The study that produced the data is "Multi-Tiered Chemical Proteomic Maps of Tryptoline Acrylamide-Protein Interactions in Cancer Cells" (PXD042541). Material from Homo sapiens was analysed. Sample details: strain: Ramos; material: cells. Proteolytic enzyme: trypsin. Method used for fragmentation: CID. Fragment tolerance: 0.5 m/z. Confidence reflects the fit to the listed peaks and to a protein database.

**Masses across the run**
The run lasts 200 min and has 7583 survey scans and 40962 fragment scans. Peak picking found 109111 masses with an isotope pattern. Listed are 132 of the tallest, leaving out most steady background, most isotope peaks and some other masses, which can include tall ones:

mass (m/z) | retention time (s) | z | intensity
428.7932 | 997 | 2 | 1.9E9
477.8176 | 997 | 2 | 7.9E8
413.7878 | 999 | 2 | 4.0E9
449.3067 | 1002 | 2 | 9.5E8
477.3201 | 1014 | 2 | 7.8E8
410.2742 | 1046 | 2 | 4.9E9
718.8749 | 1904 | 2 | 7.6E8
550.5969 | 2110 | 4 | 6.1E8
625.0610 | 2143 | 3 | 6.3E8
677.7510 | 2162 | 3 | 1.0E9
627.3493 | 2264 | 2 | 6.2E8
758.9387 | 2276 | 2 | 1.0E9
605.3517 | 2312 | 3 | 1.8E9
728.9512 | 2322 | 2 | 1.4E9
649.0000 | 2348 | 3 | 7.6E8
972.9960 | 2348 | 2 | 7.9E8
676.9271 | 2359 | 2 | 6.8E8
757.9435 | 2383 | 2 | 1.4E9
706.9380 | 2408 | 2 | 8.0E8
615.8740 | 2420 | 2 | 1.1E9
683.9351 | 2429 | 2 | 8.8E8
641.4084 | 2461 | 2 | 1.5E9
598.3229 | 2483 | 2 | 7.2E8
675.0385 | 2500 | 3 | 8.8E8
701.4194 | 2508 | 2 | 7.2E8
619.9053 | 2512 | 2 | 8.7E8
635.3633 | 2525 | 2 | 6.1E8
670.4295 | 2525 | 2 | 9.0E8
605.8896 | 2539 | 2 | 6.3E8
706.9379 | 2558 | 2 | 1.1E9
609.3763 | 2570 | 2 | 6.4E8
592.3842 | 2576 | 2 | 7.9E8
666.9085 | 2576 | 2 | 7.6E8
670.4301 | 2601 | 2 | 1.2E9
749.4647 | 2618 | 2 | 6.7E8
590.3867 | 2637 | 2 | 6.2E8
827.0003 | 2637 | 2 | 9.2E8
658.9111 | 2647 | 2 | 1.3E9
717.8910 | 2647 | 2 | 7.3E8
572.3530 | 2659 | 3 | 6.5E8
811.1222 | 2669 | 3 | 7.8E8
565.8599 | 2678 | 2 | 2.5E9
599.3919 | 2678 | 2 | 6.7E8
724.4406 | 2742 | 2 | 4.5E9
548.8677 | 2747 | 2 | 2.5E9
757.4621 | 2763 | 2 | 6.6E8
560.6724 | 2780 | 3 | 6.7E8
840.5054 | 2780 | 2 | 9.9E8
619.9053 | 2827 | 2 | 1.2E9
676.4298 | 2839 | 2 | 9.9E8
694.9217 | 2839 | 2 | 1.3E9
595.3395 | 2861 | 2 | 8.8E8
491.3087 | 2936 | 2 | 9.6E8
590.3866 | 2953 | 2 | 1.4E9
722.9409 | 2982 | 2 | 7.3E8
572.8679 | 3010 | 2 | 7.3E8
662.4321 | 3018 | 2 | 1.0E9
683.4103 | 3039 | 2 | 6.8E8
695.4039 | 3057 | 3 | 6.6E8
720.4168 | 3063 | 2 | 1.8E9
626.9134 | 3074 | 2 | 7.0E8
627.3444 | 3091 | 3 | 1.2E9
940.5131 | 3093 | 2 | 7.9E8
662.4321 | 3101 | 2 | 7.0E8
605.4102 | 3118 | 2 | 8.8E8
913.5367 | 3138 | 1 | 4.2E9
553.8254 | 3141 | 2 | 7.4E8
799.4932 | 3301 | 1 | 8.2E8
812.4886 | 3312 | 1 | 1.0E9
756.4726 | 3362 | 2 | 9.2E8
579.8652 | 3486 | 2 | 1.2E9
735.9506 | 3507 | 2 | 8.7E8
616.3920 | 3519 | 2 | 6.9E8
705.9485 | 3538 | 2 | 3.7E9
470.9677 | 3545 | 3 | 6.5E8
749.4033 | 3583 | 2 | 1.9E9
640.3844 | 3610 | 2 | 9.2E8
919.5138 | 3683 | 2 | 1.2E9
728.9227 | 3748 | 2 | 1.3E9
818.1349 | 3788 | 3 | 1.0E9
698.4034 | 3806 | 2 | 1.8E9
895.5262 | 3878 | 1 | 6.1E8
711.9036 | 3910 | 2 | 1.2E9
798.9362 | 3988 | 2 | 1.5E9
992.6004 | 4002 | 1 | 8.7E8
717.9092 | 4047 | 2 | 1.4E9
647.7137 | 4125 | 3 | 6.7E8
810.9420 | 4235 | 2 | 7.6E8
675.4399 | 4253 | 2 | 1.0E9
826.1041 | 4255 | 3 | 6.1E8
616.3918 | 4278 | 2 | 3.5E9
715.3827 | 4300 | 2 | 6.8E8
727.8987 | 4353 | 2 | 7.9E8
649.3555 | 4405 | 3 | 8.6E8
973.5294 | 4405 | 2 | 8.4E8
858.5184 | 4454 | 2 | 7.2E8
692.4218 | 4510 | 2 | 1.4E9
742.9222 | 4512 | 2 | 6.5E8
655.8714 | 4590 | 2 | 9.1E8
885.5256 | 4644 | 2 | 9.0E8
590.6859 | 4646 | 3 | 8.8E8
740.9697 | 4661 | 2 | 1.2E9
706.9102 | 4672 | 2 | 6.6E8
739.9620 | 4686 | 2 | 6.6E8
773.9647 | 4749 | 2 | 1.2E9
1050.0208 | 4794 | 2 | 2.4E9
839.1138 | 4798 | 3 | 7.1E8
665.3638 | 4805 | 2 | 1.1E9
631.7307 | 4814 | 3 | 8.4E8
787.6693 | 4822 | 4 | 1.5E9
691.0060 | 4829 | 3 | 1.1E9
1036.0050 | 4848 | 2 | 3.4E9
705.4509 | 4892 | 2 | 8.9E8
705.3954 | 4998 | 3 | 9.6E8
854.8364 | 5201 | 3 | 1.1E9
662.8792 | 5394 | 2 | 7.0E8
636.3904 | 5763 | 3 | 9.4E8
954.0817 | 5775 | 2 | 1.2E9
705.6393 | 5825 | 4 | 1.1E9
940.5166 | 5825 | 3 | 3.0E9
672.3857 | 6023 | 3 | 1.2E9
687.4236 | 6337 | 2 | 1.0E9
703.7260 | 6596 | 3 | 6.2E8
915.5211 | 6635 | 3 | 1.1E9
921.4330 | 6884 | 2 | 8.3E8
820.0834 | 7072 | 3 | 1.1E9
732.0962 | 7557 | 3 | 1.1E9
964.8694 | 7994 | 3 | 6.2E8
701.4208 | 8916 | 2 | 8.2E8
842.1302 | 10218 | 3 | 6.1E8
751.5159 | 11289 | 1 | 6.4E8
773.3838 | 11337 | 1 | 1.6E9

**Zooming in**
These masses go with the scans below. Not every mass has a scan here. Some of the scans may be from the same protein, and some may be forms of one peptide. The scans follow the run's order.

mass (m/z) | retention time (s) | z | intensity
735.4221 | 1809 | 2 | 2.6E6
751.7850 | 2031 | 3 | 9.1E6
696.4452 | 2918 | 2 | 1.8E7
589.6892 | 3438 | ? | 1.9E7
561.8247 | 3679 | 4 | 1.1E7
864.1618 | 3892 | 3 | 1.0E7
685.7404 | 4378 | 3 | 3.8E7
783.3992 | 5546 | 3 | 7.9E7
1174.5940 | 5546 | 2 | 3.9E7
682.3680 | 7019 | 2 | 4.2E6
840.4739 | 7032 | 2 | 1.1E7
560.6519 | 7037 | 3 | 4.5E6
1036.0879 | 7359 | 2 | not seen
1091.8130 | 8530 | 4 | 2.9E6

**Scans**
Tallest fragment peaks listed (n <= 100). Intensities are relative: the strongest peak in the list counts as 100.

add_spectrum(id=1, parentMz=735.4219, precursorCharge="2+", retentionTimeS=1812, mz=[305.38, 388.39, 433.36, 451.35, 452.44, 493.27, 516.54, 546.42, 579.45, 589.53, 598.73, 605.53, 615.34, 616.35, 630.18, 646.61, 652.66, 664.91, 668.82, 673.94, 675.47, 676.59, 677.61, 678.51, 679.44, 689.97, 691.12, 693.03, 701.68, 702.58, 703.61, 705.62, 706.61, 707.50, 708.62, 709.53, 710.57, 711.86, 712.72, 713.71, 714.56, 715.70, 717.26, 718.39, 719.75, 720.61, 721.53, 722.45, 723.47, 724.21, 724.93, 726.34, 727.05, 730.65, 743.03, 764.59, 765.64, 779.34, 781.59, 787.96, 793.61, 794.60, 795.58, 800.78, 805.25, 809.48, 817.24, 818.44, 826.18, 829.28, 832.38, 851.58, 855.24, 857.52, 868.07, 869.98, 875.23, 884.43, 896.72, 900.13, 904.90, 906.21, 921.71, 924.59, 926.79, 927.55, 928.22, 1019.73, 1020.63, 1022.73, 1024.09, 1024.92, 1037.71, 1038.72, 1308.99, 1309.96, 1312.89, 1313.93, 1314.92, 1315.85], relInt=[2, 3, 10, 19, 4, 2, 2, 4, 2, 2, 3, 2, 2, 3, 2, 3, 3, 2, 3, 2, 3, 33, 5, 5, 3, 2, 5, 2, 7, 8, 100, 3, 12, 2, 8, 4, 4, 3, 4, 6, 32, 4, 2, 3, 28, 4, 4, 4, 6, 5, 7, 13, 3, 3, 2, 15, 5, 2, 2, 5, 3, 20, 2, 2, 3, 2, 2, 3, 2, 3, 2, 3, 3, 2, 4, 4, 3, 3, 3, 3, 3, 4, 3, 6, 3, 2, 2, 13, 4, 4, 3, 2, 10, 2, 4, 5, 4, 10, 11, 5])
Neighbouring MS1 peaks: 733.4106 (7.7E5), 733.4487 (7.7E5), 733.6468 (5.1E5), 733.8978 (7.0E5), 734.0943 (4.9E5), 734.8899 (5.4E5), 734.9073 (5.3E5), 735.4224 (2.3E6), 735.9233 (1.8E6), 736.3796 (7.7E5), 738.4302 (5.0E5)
Possible peptides: {"[TMTpro]-QLC[Carbamidomethyl]PTDK[TMTpro]": "85%"}
Protein: Unconventional myosin-Ig (MYO1G, B0I1T2)
Ion assignments: 433.36 (b1) | 451.35 (y1) | 452.44 (y1 isotope) | 546.42 (b2) | 706.61 (b3) | 707.50 (b3 isotope) | 726.34 (prec-H2O++) | 764.59 (y4) | 765.64 (y4 isotope) | 924.59 (y5) | 1019.73 (b6) | 1037.71 (y6) | 1038.72 (y6 isotope)

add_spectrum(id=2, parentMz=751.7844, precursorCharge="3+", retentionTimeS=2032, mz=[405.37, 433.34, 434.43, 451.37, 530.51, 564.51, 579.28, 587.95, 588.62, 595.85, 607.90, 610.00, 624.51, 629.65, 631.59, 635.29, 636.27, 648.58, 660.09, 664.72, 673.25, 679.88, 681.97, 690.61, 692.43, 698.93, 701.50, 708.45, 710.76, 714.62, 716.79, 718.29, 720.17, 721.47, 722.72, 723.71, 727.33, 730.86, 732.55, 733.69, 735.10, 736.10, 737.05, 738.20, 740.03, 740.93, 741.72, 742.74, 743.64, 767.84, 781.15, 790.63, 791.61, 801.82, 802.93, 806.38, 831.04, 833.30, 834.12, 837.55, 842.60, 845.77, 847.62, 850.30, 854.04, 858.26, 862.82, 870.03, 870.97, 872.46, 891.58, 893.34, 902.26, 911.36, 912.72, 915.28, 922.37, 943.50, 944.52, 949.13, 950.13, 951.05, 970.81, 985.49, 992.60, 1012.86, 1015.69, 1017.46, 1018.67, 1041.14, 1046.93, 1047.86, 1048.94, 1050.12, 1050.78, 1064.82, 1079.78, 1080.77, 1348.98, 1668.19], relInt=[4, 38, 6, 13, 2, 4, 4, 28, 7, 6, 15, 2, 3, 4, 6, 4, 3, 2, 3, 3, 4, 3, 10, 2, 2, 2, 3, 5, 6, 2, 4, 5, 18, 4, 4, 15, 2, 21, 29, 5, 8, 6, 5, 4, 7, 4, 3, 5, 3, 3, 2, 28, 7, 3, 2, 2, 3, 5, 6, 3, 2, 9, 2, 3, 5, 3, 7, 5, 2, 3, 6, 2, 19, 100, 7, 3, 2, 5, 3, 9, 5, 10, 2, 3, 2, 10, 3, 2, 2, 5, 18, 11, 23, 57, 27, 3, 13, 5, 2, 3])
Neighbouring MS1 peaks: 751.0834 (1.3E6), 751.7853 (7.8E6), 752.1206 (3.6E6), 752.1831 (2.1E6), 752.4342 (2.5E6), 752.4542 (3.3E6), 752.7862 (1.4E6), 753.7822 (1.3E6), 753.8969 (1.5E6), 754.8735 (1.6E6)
Possible peptides: {"[TMTpro]-QPPK[TMTpro]DSTTPEIK[TMTpro]": "99%"}
Protein: Probable RNA-binding protein 19 (RBM19, Q9Y4C8)
Ion assignments: 405.37 (a1) | 433.34 (b1) | 451.37 (y1) | 564.51 (y2) | 587.95 (b5++) | 607.90 (y11+++) | 631.59 (b6++) | 681.97 (b7++) | 723.71 (b8-H2O++) | 732.55 (b8++) | 781.15 (b9++) | 790.63 (y4) | 791.61 (y4 isotope) | 845.77 (b10++) | 862.82 (y10++) | 891.58 (y5) | 902.26 (b11++ or y11-H2O++) | 911.36 (y11++) | 992.60 (y6) | 1079.78 (y7) | 1080.77 (y7 isotope)

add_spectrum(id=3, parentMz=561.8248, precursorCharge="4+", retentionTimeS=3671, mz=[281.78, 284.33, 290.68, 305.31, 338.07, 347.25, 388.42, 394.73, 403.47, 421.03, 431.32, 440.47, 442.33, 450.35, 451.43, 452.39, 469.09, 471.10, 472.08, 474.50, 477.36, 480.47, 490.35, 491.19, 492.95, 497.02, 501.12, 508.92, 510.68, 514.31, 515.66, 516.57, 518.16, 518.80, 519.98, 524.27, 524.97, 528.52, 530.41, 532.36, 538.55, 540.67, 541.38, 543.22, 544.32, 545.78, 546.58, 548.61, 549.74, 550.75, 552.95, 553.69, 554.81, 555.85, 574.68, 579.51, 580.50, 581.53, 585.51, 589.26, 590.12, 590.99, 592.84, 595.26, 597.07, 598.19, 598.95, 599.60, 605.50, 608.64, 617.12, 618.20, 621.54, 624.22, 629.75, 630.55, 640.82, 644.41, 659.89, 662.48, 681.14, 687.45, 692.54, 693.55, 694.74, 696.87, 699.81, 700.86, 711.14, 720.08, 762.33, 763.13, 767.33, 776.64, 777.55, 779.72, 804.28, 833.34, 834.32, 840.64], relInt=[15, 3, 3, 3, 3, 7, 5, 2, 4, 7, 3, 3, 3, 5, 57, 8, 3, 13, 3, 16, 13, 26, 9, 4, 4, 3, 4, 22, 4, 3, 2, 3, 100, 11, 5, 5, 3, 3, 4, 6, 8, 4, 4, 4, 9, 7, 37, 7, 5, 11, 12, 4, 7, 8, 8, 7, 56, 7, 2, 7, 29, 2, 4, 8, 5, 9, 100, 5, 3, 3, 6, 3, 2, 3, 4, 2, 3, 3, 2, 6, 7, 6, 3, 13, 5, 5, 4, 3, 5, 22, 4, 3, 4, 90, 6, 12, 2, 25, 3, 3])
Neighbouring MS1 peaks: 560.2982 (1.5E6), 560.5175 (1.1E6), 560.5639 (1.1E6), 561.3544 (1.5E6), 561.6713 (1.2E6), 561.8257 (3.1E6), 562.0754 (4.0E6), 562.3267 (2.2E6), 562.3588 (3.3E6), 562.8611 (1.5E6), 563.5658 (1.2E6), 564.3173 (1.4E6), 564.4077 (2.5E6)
Possible peptides: {"[TMTpro]-GDPIGGHIHSYLLEK[TMTpro]": "95%"}
Protein: Unconventional myosin-Ig (MYO1G, B0I1T2)
Ion assignments: 451.43 (y1) | 452.39 (y1 isotope) | 477.36 (b2) | 480.47 (b11+++) | 518.16 (b12+++) | 580.50 (y2) | 581.53 (y2 isotope) | 590.12 (y13+++) | 598.95 (b14+++) | 687.45 (b4) | 693.55 (y3) | 694.74 (y3 isotope) | 720.08 (b11++) | 776.64 (b12++) | 779.72 (y11++) | 833.34 (b13++)

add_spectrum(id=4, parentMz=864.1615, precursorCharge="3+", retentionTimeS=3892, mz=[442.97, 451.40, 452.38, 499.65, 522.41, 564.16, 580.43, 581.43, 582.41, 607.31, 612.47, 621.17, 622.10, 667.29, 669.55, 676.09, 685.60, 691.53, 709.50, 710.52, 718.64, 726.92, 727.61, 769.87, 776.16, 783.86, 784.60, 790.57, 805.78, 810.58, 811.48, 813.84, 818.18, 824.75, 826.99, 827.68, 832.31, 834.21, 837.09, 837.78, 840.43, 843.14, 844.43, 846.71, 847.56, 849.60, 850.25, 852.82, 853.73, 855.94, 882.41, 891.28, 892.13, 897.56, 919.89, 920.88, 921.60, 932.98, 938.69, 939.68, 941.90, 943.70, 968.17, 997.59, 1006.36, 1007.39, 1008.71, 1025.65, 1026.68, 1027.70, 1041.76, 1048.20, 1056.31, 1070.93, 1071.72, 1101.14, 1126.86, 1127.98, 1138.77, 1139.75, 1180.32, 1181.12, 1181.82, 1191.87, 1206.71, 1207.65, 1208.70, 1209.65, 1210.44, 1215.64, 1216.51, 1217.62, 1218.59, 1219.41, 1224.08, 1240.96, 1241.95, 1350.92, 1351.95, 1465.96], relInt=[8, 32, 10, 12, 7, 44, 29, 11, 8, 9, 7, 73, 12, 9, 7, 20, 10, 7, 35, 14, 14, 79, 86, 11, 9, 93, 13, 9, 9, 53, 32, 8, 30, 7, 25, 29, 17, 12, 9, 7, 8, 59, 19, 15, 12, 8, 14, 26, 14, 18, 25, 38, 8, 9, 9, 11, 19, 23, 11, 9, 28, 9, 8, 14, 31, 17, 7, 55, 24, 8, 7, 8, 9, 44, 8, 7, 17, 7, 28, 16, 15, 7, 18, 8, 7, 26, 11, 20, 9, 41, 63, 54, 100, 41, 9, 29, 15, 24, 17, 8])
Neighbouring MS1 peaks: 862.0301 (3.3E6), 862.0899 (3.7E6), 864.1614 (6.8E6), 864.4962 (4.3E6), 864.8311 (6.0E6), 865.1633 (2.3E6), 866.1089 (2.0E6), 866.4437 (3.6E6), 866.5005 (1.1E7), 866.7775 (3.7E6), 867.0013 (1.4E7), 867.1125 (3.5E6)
Possible peptides: {"[TMTpro]-K[TMTpro]FLENPDLSQTEEK[TMTpro]": "99%"}
Protein: Ribosome assembly protein METTL17, mitochondrial (METTL17, Q9H7H0)
Ion assignments: 442.97 (b2++) | 451.40 (y1) | 452.38 (y1 isotope) | 499.65 (b3++) | 564.16 (b4++) | 580.43 (y2) | 581.43 (y2 isotope) | 621.17 (b5++) | 669.55 (b6++) | 676.09 (y9++) | 691.53 (y3-H2O) | 709.50 (y3) | 710.52 (y3 isotope) | 726.92 (b7++) | 783.86 (b8++) | 810.58 (y4) | 811.48 (y4 isotope) | 818.18 (b9-H2O++) | 826.99 (b9++) | 891.28 (b10++) | 921.60 (y5-NH3) | 938.69 (y5) | 941.90 (b11++) | 1006.36 (b12++) | 1025.65 (y6) | 1026.68 (y6 isotope) | 1070.93 (b13++) | 1126.86 (b4) | 1127.98 (b4 isotope) | 1138.77 (y7) | 1139.75 (y7 isotope) | 1240.96 (b5) | 1241.95 (b5 isotope) | 1350.92 (y9) | 1351.95 (y9 isotope)

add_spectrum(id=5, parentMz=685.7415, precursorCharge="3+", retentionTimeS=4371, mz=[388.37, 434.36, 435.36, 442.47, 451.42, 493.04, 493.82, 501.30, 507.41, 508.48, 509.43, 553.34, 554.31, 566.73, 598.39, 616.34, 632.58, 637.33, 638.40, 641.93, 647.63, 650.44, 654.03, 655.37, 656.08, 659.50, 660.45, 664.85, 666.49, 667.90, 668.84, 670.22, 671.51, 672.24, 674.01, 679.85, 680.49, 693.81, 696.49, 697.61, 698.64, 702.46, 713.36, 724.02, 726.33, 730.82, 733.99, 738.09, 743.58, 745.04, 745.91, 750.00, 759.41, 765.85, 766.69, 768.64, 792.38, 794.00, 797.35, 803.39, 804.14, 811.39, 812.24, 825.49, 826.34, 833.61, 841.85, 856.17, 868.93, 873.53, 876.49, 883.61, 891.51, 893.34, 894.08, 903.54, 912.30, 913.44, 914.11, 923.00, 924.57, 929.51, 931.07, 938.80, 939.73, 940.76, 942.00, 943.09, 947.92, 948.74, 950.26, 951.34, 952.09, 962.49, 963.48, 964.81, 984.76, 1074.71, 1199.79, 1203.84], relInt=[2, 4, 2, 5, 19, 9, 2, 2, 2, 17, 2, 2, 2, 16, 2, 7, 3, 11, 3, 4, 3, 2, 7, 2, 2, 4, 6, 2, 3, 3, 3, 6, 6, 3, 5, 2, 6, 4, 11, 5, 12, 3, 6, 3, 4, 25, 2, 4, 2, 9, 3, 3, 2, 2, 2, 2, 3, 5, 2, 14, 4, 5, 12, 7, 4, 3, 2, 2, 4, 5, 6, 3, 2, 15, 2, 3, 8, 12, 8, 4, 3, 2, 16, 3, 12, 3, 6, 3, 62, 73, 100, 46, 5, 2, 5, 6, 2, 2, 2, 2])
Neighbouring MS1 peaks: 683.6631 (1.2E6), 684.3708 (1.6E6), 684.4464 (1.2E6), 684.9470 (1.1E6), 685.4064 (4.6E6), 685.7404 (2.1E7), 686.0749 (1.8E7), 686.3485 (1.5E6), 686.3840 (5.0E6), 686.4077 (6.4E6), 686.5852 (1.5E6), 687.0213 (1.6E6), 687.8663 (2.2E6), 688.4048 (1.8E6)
Possible peptides: {"[TMTpro]-EFDEVFTK[TMTpro]K[TMTpro]": "90%"}
Protein: Coiled-coil domain-containing protein 117 (CCDC117, Q8IWD4)
Ion assignments: 451.42 (y1) | 493.04 (y3++) | 566.73 (y4++) | 696.49 (b3) | 697.61 (b3 isotope) | 803.39 (b8++) | 825.49 (b4) | 826.34 (b4 isotope) | 883.61 (y2) | 924.57 (b5)

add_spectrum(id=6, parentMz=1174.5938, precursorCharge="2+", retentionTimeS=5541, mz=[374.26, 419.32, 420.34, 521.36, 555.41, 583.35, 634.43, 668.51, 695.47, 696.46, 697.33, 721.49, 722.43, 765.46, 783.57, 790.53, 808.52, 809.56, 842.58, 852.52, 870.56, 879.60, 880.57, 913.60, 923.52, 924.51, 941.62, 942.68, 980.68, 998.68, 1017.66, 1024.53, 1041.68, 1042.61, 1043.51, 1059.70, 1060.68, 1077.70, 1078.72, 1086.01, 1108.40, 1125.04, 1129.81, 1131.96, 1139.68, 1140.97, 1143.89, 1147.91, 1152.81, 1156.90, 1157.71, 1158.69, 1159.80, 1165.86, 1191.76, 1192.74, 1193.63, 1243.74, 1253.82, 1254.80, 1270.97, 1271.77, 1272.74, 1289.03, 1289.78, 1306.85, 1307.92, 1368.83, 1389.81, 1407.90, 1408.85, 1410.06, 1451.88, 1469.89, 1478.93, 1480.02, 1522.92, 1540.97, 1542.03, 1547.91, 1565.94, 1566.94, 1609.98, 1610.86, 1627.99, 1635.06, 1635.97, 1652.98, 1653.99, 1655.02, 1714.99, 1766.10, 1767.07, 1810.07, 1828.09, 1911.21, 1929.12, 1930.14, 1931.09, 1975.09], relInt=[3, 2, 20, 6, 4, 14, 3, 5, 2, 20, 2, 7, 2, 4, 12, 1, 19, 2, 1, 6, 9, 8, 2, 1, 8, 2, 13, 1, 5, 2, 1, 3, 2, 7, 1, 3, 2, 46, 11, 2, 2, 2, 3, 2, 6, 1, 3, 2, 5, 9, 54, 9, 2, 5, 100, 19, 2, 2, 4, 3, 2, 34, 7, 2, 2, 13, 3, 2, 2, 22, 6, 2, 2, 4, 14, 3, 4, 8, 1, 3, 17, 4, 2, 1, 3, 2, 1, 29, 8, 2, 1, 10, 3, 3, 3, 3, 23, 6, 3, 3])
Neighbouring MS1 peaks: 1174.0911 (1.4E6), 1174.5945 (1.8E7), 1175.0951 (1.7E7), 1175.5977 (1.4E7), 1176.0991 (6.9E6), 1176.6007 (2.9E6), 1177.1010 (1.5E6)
Possible peptides: {"[TMTpro]-DYLSSATDNPTASSLFAQR": "99%"}
Protein: Unconventional myosin-Ig (MYO1G, B0I1T2)
Ion assignments: 374.26 (y3) | 420.34 (b1) | 521.36 (y4) | 555.41 (a2) | 583.35 (b2) | 634.43 (y5) | 668.51 (a3) | 696.46 (b3) | 697.33 (b3 isotope) | 721.49 (y6) | 722.43 (y6 isotope) | 765.46 (b4-H2O) | 783.57 (b4) | 808.52 (y7) | 809.56 (y7 isotope) | 852.52 (b5-H2O) | 870.56 (b5) | 879.60 (y8) | 880.57 (y8 isotope) | 923.52 (b6-H2O) | 924.51 (b6-H2O isotope) | 941.62 (b6) | 942.68 (b6 isotope) | 980.68 (y9) | 1024.53 (b7-H2O) | 1042.61 (b7) | 1043.51 (b7 isotope) | 1059.70 (y10-H2O) | 1077.70 (y10) | 1078.72 (y10 isotope) | 1129.81 (a8) | 1139.68 (b8-H2O) | 1157.71 (b8) | 1158.69 (b8 isotope) | 1165.86 (prec-H2O++) | 1191.76 (y11) | 1192.74 (y11 isotope) | 1243.74 (a9) | 1253.82 (b9-H2O) | 1271.77 (b9) | 1272.74 (b9 isotope) | 1306.85 (y12) | 1307.92 (y12 isotope) | 1368.83 (b10) | 1389.81 (y13-H2O) | 1407.90 (y13) | 1408.85 (y13 isotope) | 1451.88 (b11-H2O) | 1469.89 (b11) | 1478.93 (y14) | 1480.02 (y14 isotope) | 1522.92 (b12-H2O) | 1540.97 (b12) | 1542.03 (b12 isotope) | 1547.91 (y15-H2O) | 1565.94 (y15) | 1566.94 (y15 isotope) | 1609.98 (b13-H2O) | 1627.99 (b13) | 1635.06 (y16-H2O) | 1652.98 (y16) | 1653.99 (y16 isotope) | 1714.99 (b14) | 1766.10 (y17) | 1767.07 (y17 isotope) | 1810.07 (b15-H2O) | 1828.09 (b15) | 1911.21 (y18-H2O) | 1929.12 (y18) | 1930.14 (y18 isotope) | 1975.09 (b16)

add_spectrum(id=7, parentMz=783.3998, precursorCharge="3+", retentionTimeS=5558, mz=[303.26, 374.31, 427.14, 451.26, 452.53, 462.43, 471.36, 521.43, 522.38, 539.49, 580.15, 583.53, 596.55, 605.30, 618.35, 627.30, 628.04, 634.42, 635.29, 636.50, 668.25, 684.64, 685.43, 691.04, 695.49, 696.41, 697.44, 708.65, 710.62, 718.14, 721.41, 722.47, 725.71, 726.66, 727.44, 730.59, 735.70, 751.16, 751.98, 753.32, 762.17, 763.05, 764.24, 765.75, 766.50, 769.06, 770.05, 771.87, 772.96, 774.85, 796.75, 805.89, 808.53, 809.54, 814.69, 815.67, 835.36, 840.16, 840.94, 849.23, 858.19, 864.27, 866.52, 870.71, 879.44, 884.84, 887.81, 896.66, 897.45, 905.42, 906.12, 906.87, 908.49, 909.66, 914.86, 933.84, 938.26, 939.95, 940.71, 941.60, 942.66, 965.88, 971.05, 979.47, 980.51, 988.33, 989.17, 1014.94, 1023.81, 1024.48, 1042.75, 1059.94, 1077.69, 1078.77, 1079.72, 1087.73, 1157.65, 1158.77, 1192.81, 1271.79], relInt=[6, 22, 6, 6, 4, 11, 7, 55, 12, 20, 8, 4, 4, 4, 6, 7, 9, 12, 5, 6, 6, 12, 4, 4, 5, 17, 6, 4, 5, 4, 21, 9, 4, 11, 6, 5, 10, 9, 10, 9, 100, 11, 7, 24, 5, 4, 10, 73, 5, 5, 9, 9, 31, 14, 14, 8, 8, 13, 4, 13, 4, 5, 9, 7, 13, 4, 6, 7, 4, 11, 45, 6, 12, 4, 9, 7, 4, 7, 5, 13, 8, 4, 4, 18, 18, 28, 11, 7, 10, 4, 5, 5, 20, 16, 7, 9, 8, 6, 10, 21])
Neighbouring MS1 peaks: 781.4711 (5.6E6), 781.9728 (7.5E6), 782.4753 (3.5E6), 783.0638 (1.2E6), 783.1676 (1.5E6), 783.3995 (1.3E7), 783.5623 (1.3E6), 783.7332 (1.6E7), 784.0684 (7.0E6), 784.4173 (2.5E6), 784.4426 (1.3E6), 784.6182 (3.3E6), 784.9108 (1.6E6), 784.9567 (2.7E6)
Same neutral mass as scan 6, at another charge and at about the same time. Shared peaks include scan 6's y3, y4, y5, y6, y7, y8, y9 and y10.
Possible peptides: {"[TMTpro]-DYLSSATDNPTASSLFAQR": "99%"}
Protein: Unconventional myosin-Ig (MYO1G, B0I1T2)
Ion assignments: 303.26 (y2) | 374.31 (y3) | 521.43 (y4) | 522.38 (y4 isotope) | 539.49 (y10++) | 583.53 (b2) | 596.55 (y11++) | 634.42 (y5) | 635.29 (y5 isotope) | 696.41 (b3) | 697.44 (b3 isotope) | 721.41 (y6) | 722.47 (y6 isotope) | 726.66 (b11-H2O++) | 735.70 (b11++) | 762.17 (b12-H2O++) | 808.53 (y7) | 809.54 (y7 isotope) | 814.69 (b13++) | 849.23 (b14-H2O++) | 870.71 (b5) | 879.44 (y8) | 914.86 (b15++) | 941.60 (b6) | 942.66 (b6 isotope) | 980.51 (y9) | 988.33 (b16++) | 1023.81 (b17++) | 1042.75 (b7) | 1077.69 (y10) | 1078.77 (y10 isotope) | 1087.73 (b18++) | 1157.65 (b8) | 1158.77 (b8 isotope) | 1271.79 (b9)

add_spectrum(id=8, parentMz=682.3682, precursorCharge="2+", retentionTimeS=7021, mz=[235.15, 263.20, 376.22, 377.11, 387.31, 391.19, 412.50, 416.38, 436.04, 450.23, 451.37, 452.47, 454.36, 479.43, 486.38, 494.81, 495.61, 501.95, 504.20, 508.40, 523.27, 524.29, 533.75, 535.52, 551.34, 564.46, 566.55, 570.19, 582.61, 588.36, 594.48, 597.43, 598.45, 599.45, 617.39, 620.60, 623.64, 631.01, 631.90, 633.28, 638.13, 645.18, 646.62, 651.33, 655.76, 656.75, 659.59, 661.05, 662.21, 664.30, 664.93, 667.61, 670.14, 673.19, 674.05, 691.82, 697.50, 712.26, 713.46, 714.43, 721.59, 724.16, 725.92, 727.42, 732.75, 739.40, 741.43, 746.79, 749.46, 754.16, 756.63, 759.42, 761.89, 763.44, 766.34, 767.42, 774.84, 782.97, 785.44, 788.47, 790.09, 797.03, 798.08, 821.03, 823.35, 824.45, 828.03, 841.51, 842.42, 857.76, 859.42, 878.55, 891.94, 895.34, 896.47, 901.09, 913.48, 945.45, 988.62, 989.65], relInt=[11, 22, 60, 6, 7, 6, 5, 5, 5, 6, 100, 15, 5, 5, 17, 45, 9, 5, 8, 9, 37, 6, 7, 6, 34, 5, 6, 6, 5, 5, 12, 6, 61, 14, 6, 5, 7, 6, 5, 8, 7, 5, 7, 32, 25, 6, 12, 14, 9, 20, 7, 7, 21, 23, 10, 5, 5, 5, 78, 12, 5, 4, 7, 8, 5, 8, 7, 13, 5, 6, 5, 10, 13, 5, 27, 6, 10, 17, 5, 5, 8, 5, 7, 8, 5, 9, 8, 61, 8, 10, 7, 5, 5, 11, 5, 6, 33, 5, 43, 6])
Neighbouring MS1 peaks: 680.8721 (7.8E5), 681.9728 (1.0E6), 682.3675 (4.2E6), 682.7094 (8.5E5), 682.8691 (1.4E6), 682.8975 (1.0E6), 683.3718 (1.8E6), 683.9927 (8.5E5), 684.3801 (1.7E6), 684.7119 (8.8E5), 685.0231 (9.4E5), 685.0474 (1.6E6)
Possible peptides: {"DFLFQDFK[TMTpro]": "99%"}
Protein: Unconventional myosin-Ig (MYO1G, B0I1T2)
Ion assignments: 235.15 (a2) | 263.20 (b2) | 376.22 (b3) | 377.11 (b3 isotope) | 451.37 (y1) | 452.47 (y1 isotope) | 494.81 (y5++) | 523.27 (b4) | 524.29 (b4 isotope) | 551.34 (y6++) | 598.45 (y2) | 599.45 (y2 isotope) | 633.28 (b5-H2O) | 651.33 (b5) | 713.46 (y3) | 714.43 (y3 isotope) | 766.34 (b6) | 767.42 (b6 isotope) | 824.45 (y4-NH3) | 841.51 (y4) | 842.42 (y4 isotope) | 895.34 (b7-H2O) | 913.48 (b7) | 988.62 (y5) | 989.65 (y5 isotope)

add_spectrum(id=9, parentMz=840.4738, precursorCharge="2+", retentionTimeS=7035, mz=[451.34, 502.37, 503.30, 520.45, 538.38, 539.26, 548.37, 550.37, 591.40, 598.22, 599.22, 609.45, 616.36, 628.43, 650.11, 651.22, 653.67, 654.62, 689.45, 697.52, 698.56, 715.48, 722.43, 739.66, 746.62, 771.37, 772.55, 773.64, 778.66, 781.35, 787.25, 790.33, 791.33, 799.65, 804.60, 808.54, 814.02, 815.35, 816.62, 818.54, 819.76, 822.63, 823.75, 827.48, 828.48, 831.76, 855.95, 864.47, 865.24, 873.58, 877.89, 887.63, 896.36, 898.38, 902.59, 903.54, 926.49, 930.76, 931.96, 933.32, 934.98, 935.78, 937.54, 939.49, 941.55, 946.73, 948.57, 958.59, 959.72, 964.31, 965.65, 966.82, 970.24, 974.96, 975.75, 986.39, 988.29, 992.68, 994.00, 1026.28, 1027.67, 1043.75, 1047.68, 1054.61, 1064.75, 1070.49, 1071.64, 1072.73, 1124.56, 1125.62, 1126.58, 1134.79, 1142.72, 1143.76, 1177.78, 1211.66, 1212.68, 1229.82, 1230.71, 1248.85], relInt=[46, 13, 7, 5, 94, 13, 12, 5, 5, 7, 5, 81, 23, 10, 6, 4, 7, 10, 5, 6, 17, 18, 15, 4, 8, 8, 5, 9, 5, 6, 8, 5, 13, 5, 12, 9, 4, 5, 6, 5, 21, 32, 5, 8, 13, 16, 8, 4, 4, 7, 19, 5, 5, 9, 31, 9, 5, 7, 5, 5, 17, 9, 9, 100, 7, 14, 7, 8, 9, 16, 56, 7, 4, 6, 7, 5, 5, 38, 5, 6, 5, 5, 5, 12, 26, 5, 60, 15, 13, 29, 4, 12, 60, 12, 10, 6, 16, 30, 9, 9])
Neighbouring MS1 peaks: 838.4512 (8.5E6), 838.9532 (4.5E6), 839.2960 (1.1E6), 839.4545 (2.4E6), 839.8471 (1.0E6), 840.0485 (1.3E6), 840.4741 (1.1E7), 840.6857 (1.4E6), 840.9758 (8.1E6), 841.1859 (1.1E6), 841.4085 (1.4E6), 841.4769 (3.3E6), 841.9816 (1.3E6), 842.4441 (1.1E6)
Possible peptides: {"NSMVALVENLASK[TMTpro]": "99%"}
Protein: Unconventional myosin-Ig (MYO1G, B0I1T2)
Ion assignments: 451.34 (y1) | 520.45 (y2-H2O) | 538.38 (y2) | 539.26 (y2 isotope) | 609.45 (y3) | 616.36 (b6) | 697.52 (b7-H2O) | 715.48 (b7) | 722.43 (y4) | 818.54 (y5-H2O) | 827.48 (b8-NH3) | 831.76 (prec-H2O++) | 941.55 (b9-NH3) | 948.57 (y6-NH3) | 958.59 (b9) | 965.65 (y6) | 966.82 (y6 isotope) | 1047.68 (y7-NH3) | 1054.61 (b10-NH3) | 1064.75 (y7) | 1071.64 (b10) | 1072.73 (b10 isotope) | 1125.62 (b11-NH3) | 1126.58 (b11-NH3 isotope) | 1142.72 (b11) | 1143.76 (b11 isotope) | 1177.78 (y8) | 1211.66 (b12-H2O) | 1212.68 (b12-NH3) | 1229.82 (b12) | 1230.71 (b12 isotope) | 1248.85 (y9)

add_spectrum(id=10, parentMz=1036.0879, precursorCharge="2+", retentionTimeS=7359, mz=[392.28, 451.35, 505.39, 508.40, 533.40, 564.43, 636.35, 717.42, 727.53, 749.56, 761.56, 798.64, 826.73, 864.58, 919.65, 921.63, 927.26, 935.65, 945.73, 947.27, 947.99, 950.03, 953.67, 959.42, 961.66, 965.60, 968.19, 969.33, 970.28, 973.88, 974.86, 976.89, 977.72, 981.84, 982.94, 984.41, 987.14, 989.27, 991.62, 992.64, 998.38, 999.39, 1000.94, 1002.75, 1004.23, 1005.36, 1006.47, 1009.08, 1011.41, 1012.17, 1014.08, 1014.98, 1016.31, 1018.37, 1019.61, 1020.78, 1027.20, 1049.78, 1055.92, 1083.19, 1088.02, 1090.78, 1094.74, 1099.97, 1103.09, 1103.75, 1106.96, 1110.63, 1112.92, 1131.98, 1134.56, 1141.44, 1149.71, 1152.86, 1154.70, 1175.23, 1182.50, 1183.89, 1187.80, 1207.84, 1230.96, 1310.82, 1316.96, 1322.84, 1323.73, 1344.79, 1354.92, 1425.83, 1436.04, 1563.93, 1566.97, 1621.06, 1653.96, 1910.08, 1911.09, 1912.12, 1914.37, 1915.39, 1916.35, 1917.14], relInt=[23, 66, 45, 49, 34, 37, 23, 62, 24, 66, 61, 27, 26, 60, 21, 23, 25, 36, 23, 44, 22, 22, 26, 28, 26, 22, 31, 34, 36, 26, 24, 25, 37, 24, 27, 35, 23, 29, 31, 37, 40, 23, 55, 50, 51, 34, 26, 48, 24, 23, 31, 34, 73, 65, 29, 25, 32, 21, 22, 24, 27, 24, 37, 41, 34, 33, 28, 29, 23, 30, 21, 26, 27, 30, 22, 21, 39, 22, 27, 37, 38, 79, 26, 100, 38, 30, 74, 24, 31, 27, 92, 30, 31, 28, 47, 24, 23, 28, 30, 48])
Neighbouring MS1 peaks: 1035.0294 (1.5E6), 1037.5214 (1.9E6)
Possible peptides: {"[TMTpro]-SLPDFTELDLQGK[TMTpro]": "99%"}
Protein: MHC class II regulatory factor RFX1 (RFX1, P22670)
Ion assignments: 392.28 (b1) | 451.35 (y1) | 505.39 (b2) | 508.40 (y2) | 636.35 (y3) | 717.42 (b4) | 749.56 (y4) | 864.58 (y5 or b5) | 965.60 (b6) | 977.72 (y6) | 1027.20 (prec-H2O++) | 1094.74 (b7) | 1207.84 (y8) | 1322.84 (b9) | 1323.73 (b9 isotope) | 1354.92 (y9) | 1563.93 (b11) | 1566.97 (y11) | 1621.06 (b12)

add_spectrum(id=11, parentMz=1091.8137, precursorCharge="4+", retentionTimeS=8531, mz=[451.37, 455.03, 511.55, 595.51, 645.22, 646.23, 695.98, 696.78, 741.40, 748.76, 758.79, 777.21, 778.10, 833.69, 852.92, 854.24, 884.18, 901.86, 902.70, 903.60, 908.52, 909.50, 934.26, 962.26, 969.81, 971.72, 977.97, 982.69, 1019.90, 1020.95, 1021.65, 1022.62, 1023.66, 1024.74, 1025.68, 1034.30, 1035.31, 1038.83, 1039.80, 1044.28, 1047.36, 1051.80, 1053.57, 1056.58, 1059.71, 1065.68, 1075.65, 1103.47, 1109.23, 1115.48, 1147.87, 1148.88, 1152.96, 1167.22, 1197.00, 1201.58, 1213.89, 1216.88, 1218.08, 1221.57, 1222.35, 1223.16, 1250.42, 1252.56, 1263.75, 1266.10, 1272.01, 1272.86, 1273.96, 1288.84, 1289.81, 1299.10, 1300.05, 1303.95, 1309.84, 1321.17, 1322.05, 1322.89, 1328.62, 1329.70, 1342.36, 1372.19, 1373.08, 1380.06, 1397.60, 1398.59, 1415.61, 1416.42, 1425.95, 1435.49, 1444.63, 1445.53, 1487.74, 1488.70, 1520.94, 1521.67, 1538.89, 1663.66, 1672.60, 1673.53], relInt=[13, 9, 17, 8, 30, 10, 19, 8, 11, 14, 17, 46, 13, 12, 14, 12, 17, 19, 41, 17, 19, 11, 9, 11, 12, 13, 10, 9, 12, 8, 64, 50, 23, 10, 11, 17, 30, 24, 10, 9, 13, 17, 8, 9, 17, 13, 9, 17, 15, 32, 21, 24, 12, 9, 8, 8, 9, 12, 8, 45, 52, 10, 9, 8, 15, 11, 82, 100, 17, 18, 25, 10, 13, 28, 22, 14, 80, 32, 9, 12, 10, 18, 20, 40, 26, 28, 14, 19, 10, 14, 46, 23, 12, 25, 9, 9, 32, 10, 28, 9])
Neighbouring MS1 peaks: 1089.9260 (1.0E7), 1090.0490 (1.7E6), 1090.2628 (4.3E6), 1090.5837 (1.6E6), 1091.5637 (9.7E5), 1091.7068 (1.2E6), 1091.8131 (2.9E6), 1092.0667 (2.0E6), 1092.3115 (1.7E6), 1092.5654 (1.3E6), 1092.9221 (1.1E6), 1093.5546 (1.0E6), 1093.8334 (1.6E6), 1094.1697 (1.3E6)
Possible peptides: {"[TMTpro]-EMTNQLPAVTSGSTVTFDIEAVTLGTTSN[Deamidated]NEGGHFK[TMTpro] selected as M+1": "45%", "[TMTpro]-EMTNQLPAVTSGSTVTFDIEAVTLGTTSNN[Deamidated]EGGHFK[TMTpro] selected as M+1": "35%", "[TMTpro]-EMTNQLPAVTSGSTVTFDIEAVTLGTTSNNEGGHFK[TMTpro] selected as M+2": "5%"}
Protein: Cytokine receptor-like factor 3 (CRLF3, Q8IUI8)
Ion assignments for the first candidate: 451.37 (y1) | 908.52 (b5) | 909.50 (b5 isotope) | 1021.65 (b6) | 1022.62 (b6 isotope) | 1035.31 (b17++) | 1213.89 (b20++) | 1221.57 (y20++) | 1272.01 (y21++) | 1288.84 (b9) | 1289.81 (b22-H2O++) | 1322.05 (y22++) | 1372.19 (y23++) | 1444.63 (y25++) | 1487.74 (y26++)

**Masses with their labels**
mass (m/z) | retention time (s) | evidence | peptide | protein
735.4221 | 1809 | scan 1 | [TMTpro]-QLC[Carbamidomethyl]PTDK[TMTpro] | MYO1G
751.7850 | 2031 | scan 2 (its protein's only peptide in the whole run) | [TMTpro]-QPPK[TMTpro]DSTTPEIK[TMTpro] | RBM19 (rests on one peptide)
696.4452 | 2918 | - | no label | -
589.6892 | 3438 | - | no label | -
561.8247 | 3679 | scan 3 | [TMTpro]-GDPIGGHIHSYLLEK[TMTpro] | MYO1G
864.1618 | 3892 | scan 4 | [TMTpro]-K[TMTpro]FLENPDLSQTEEK[TMTpro] | METTL17
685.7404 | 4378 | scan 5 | [TMTpro]-EFDEVFTK[TMTpro]K[TMTpro] | CCDC117
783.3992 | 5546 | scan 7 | [TMTpro]-DYLSSATDNPTASSLFAQR | MYO1G
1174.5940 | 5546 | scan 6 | [TMTpro]-DYLSSATDNPTASSLFAQR | MYO1G
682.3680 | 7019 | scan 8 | DFLFQDFK[TMTpro] | MYO1G
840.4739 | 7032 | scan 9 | NSMVALVENLASK[TMTpro] | MYO1G
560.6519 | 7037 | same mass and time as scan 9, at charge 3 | NSMVALVENLASK[TMTpro] | MYO1G
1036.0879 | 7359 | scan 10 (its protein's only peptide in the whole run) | [TMTpro]-SLPDFTELDLQGK[TMTpro] | RFX1 (rests on one peptide)
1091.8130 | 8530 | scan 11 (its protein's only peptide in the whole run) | [TMTpro]-EMTNQLPAVTSGSTVTFDIEAVTLGTTSN[Deamidated]NEGGHFK[TMTpro] selected as M+1 (uncertain) | CRLF3 (rests on one peptide)

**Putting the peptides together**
- Scans 1, 3, 6, 7, 8 and 9: 5 peptides of Unconventional myosin-Ig (MYO1G, B0I1T2). These scans cover residues 174-188, 501-507, 537-544, 582-594 and 838-856 of its 1018 residues.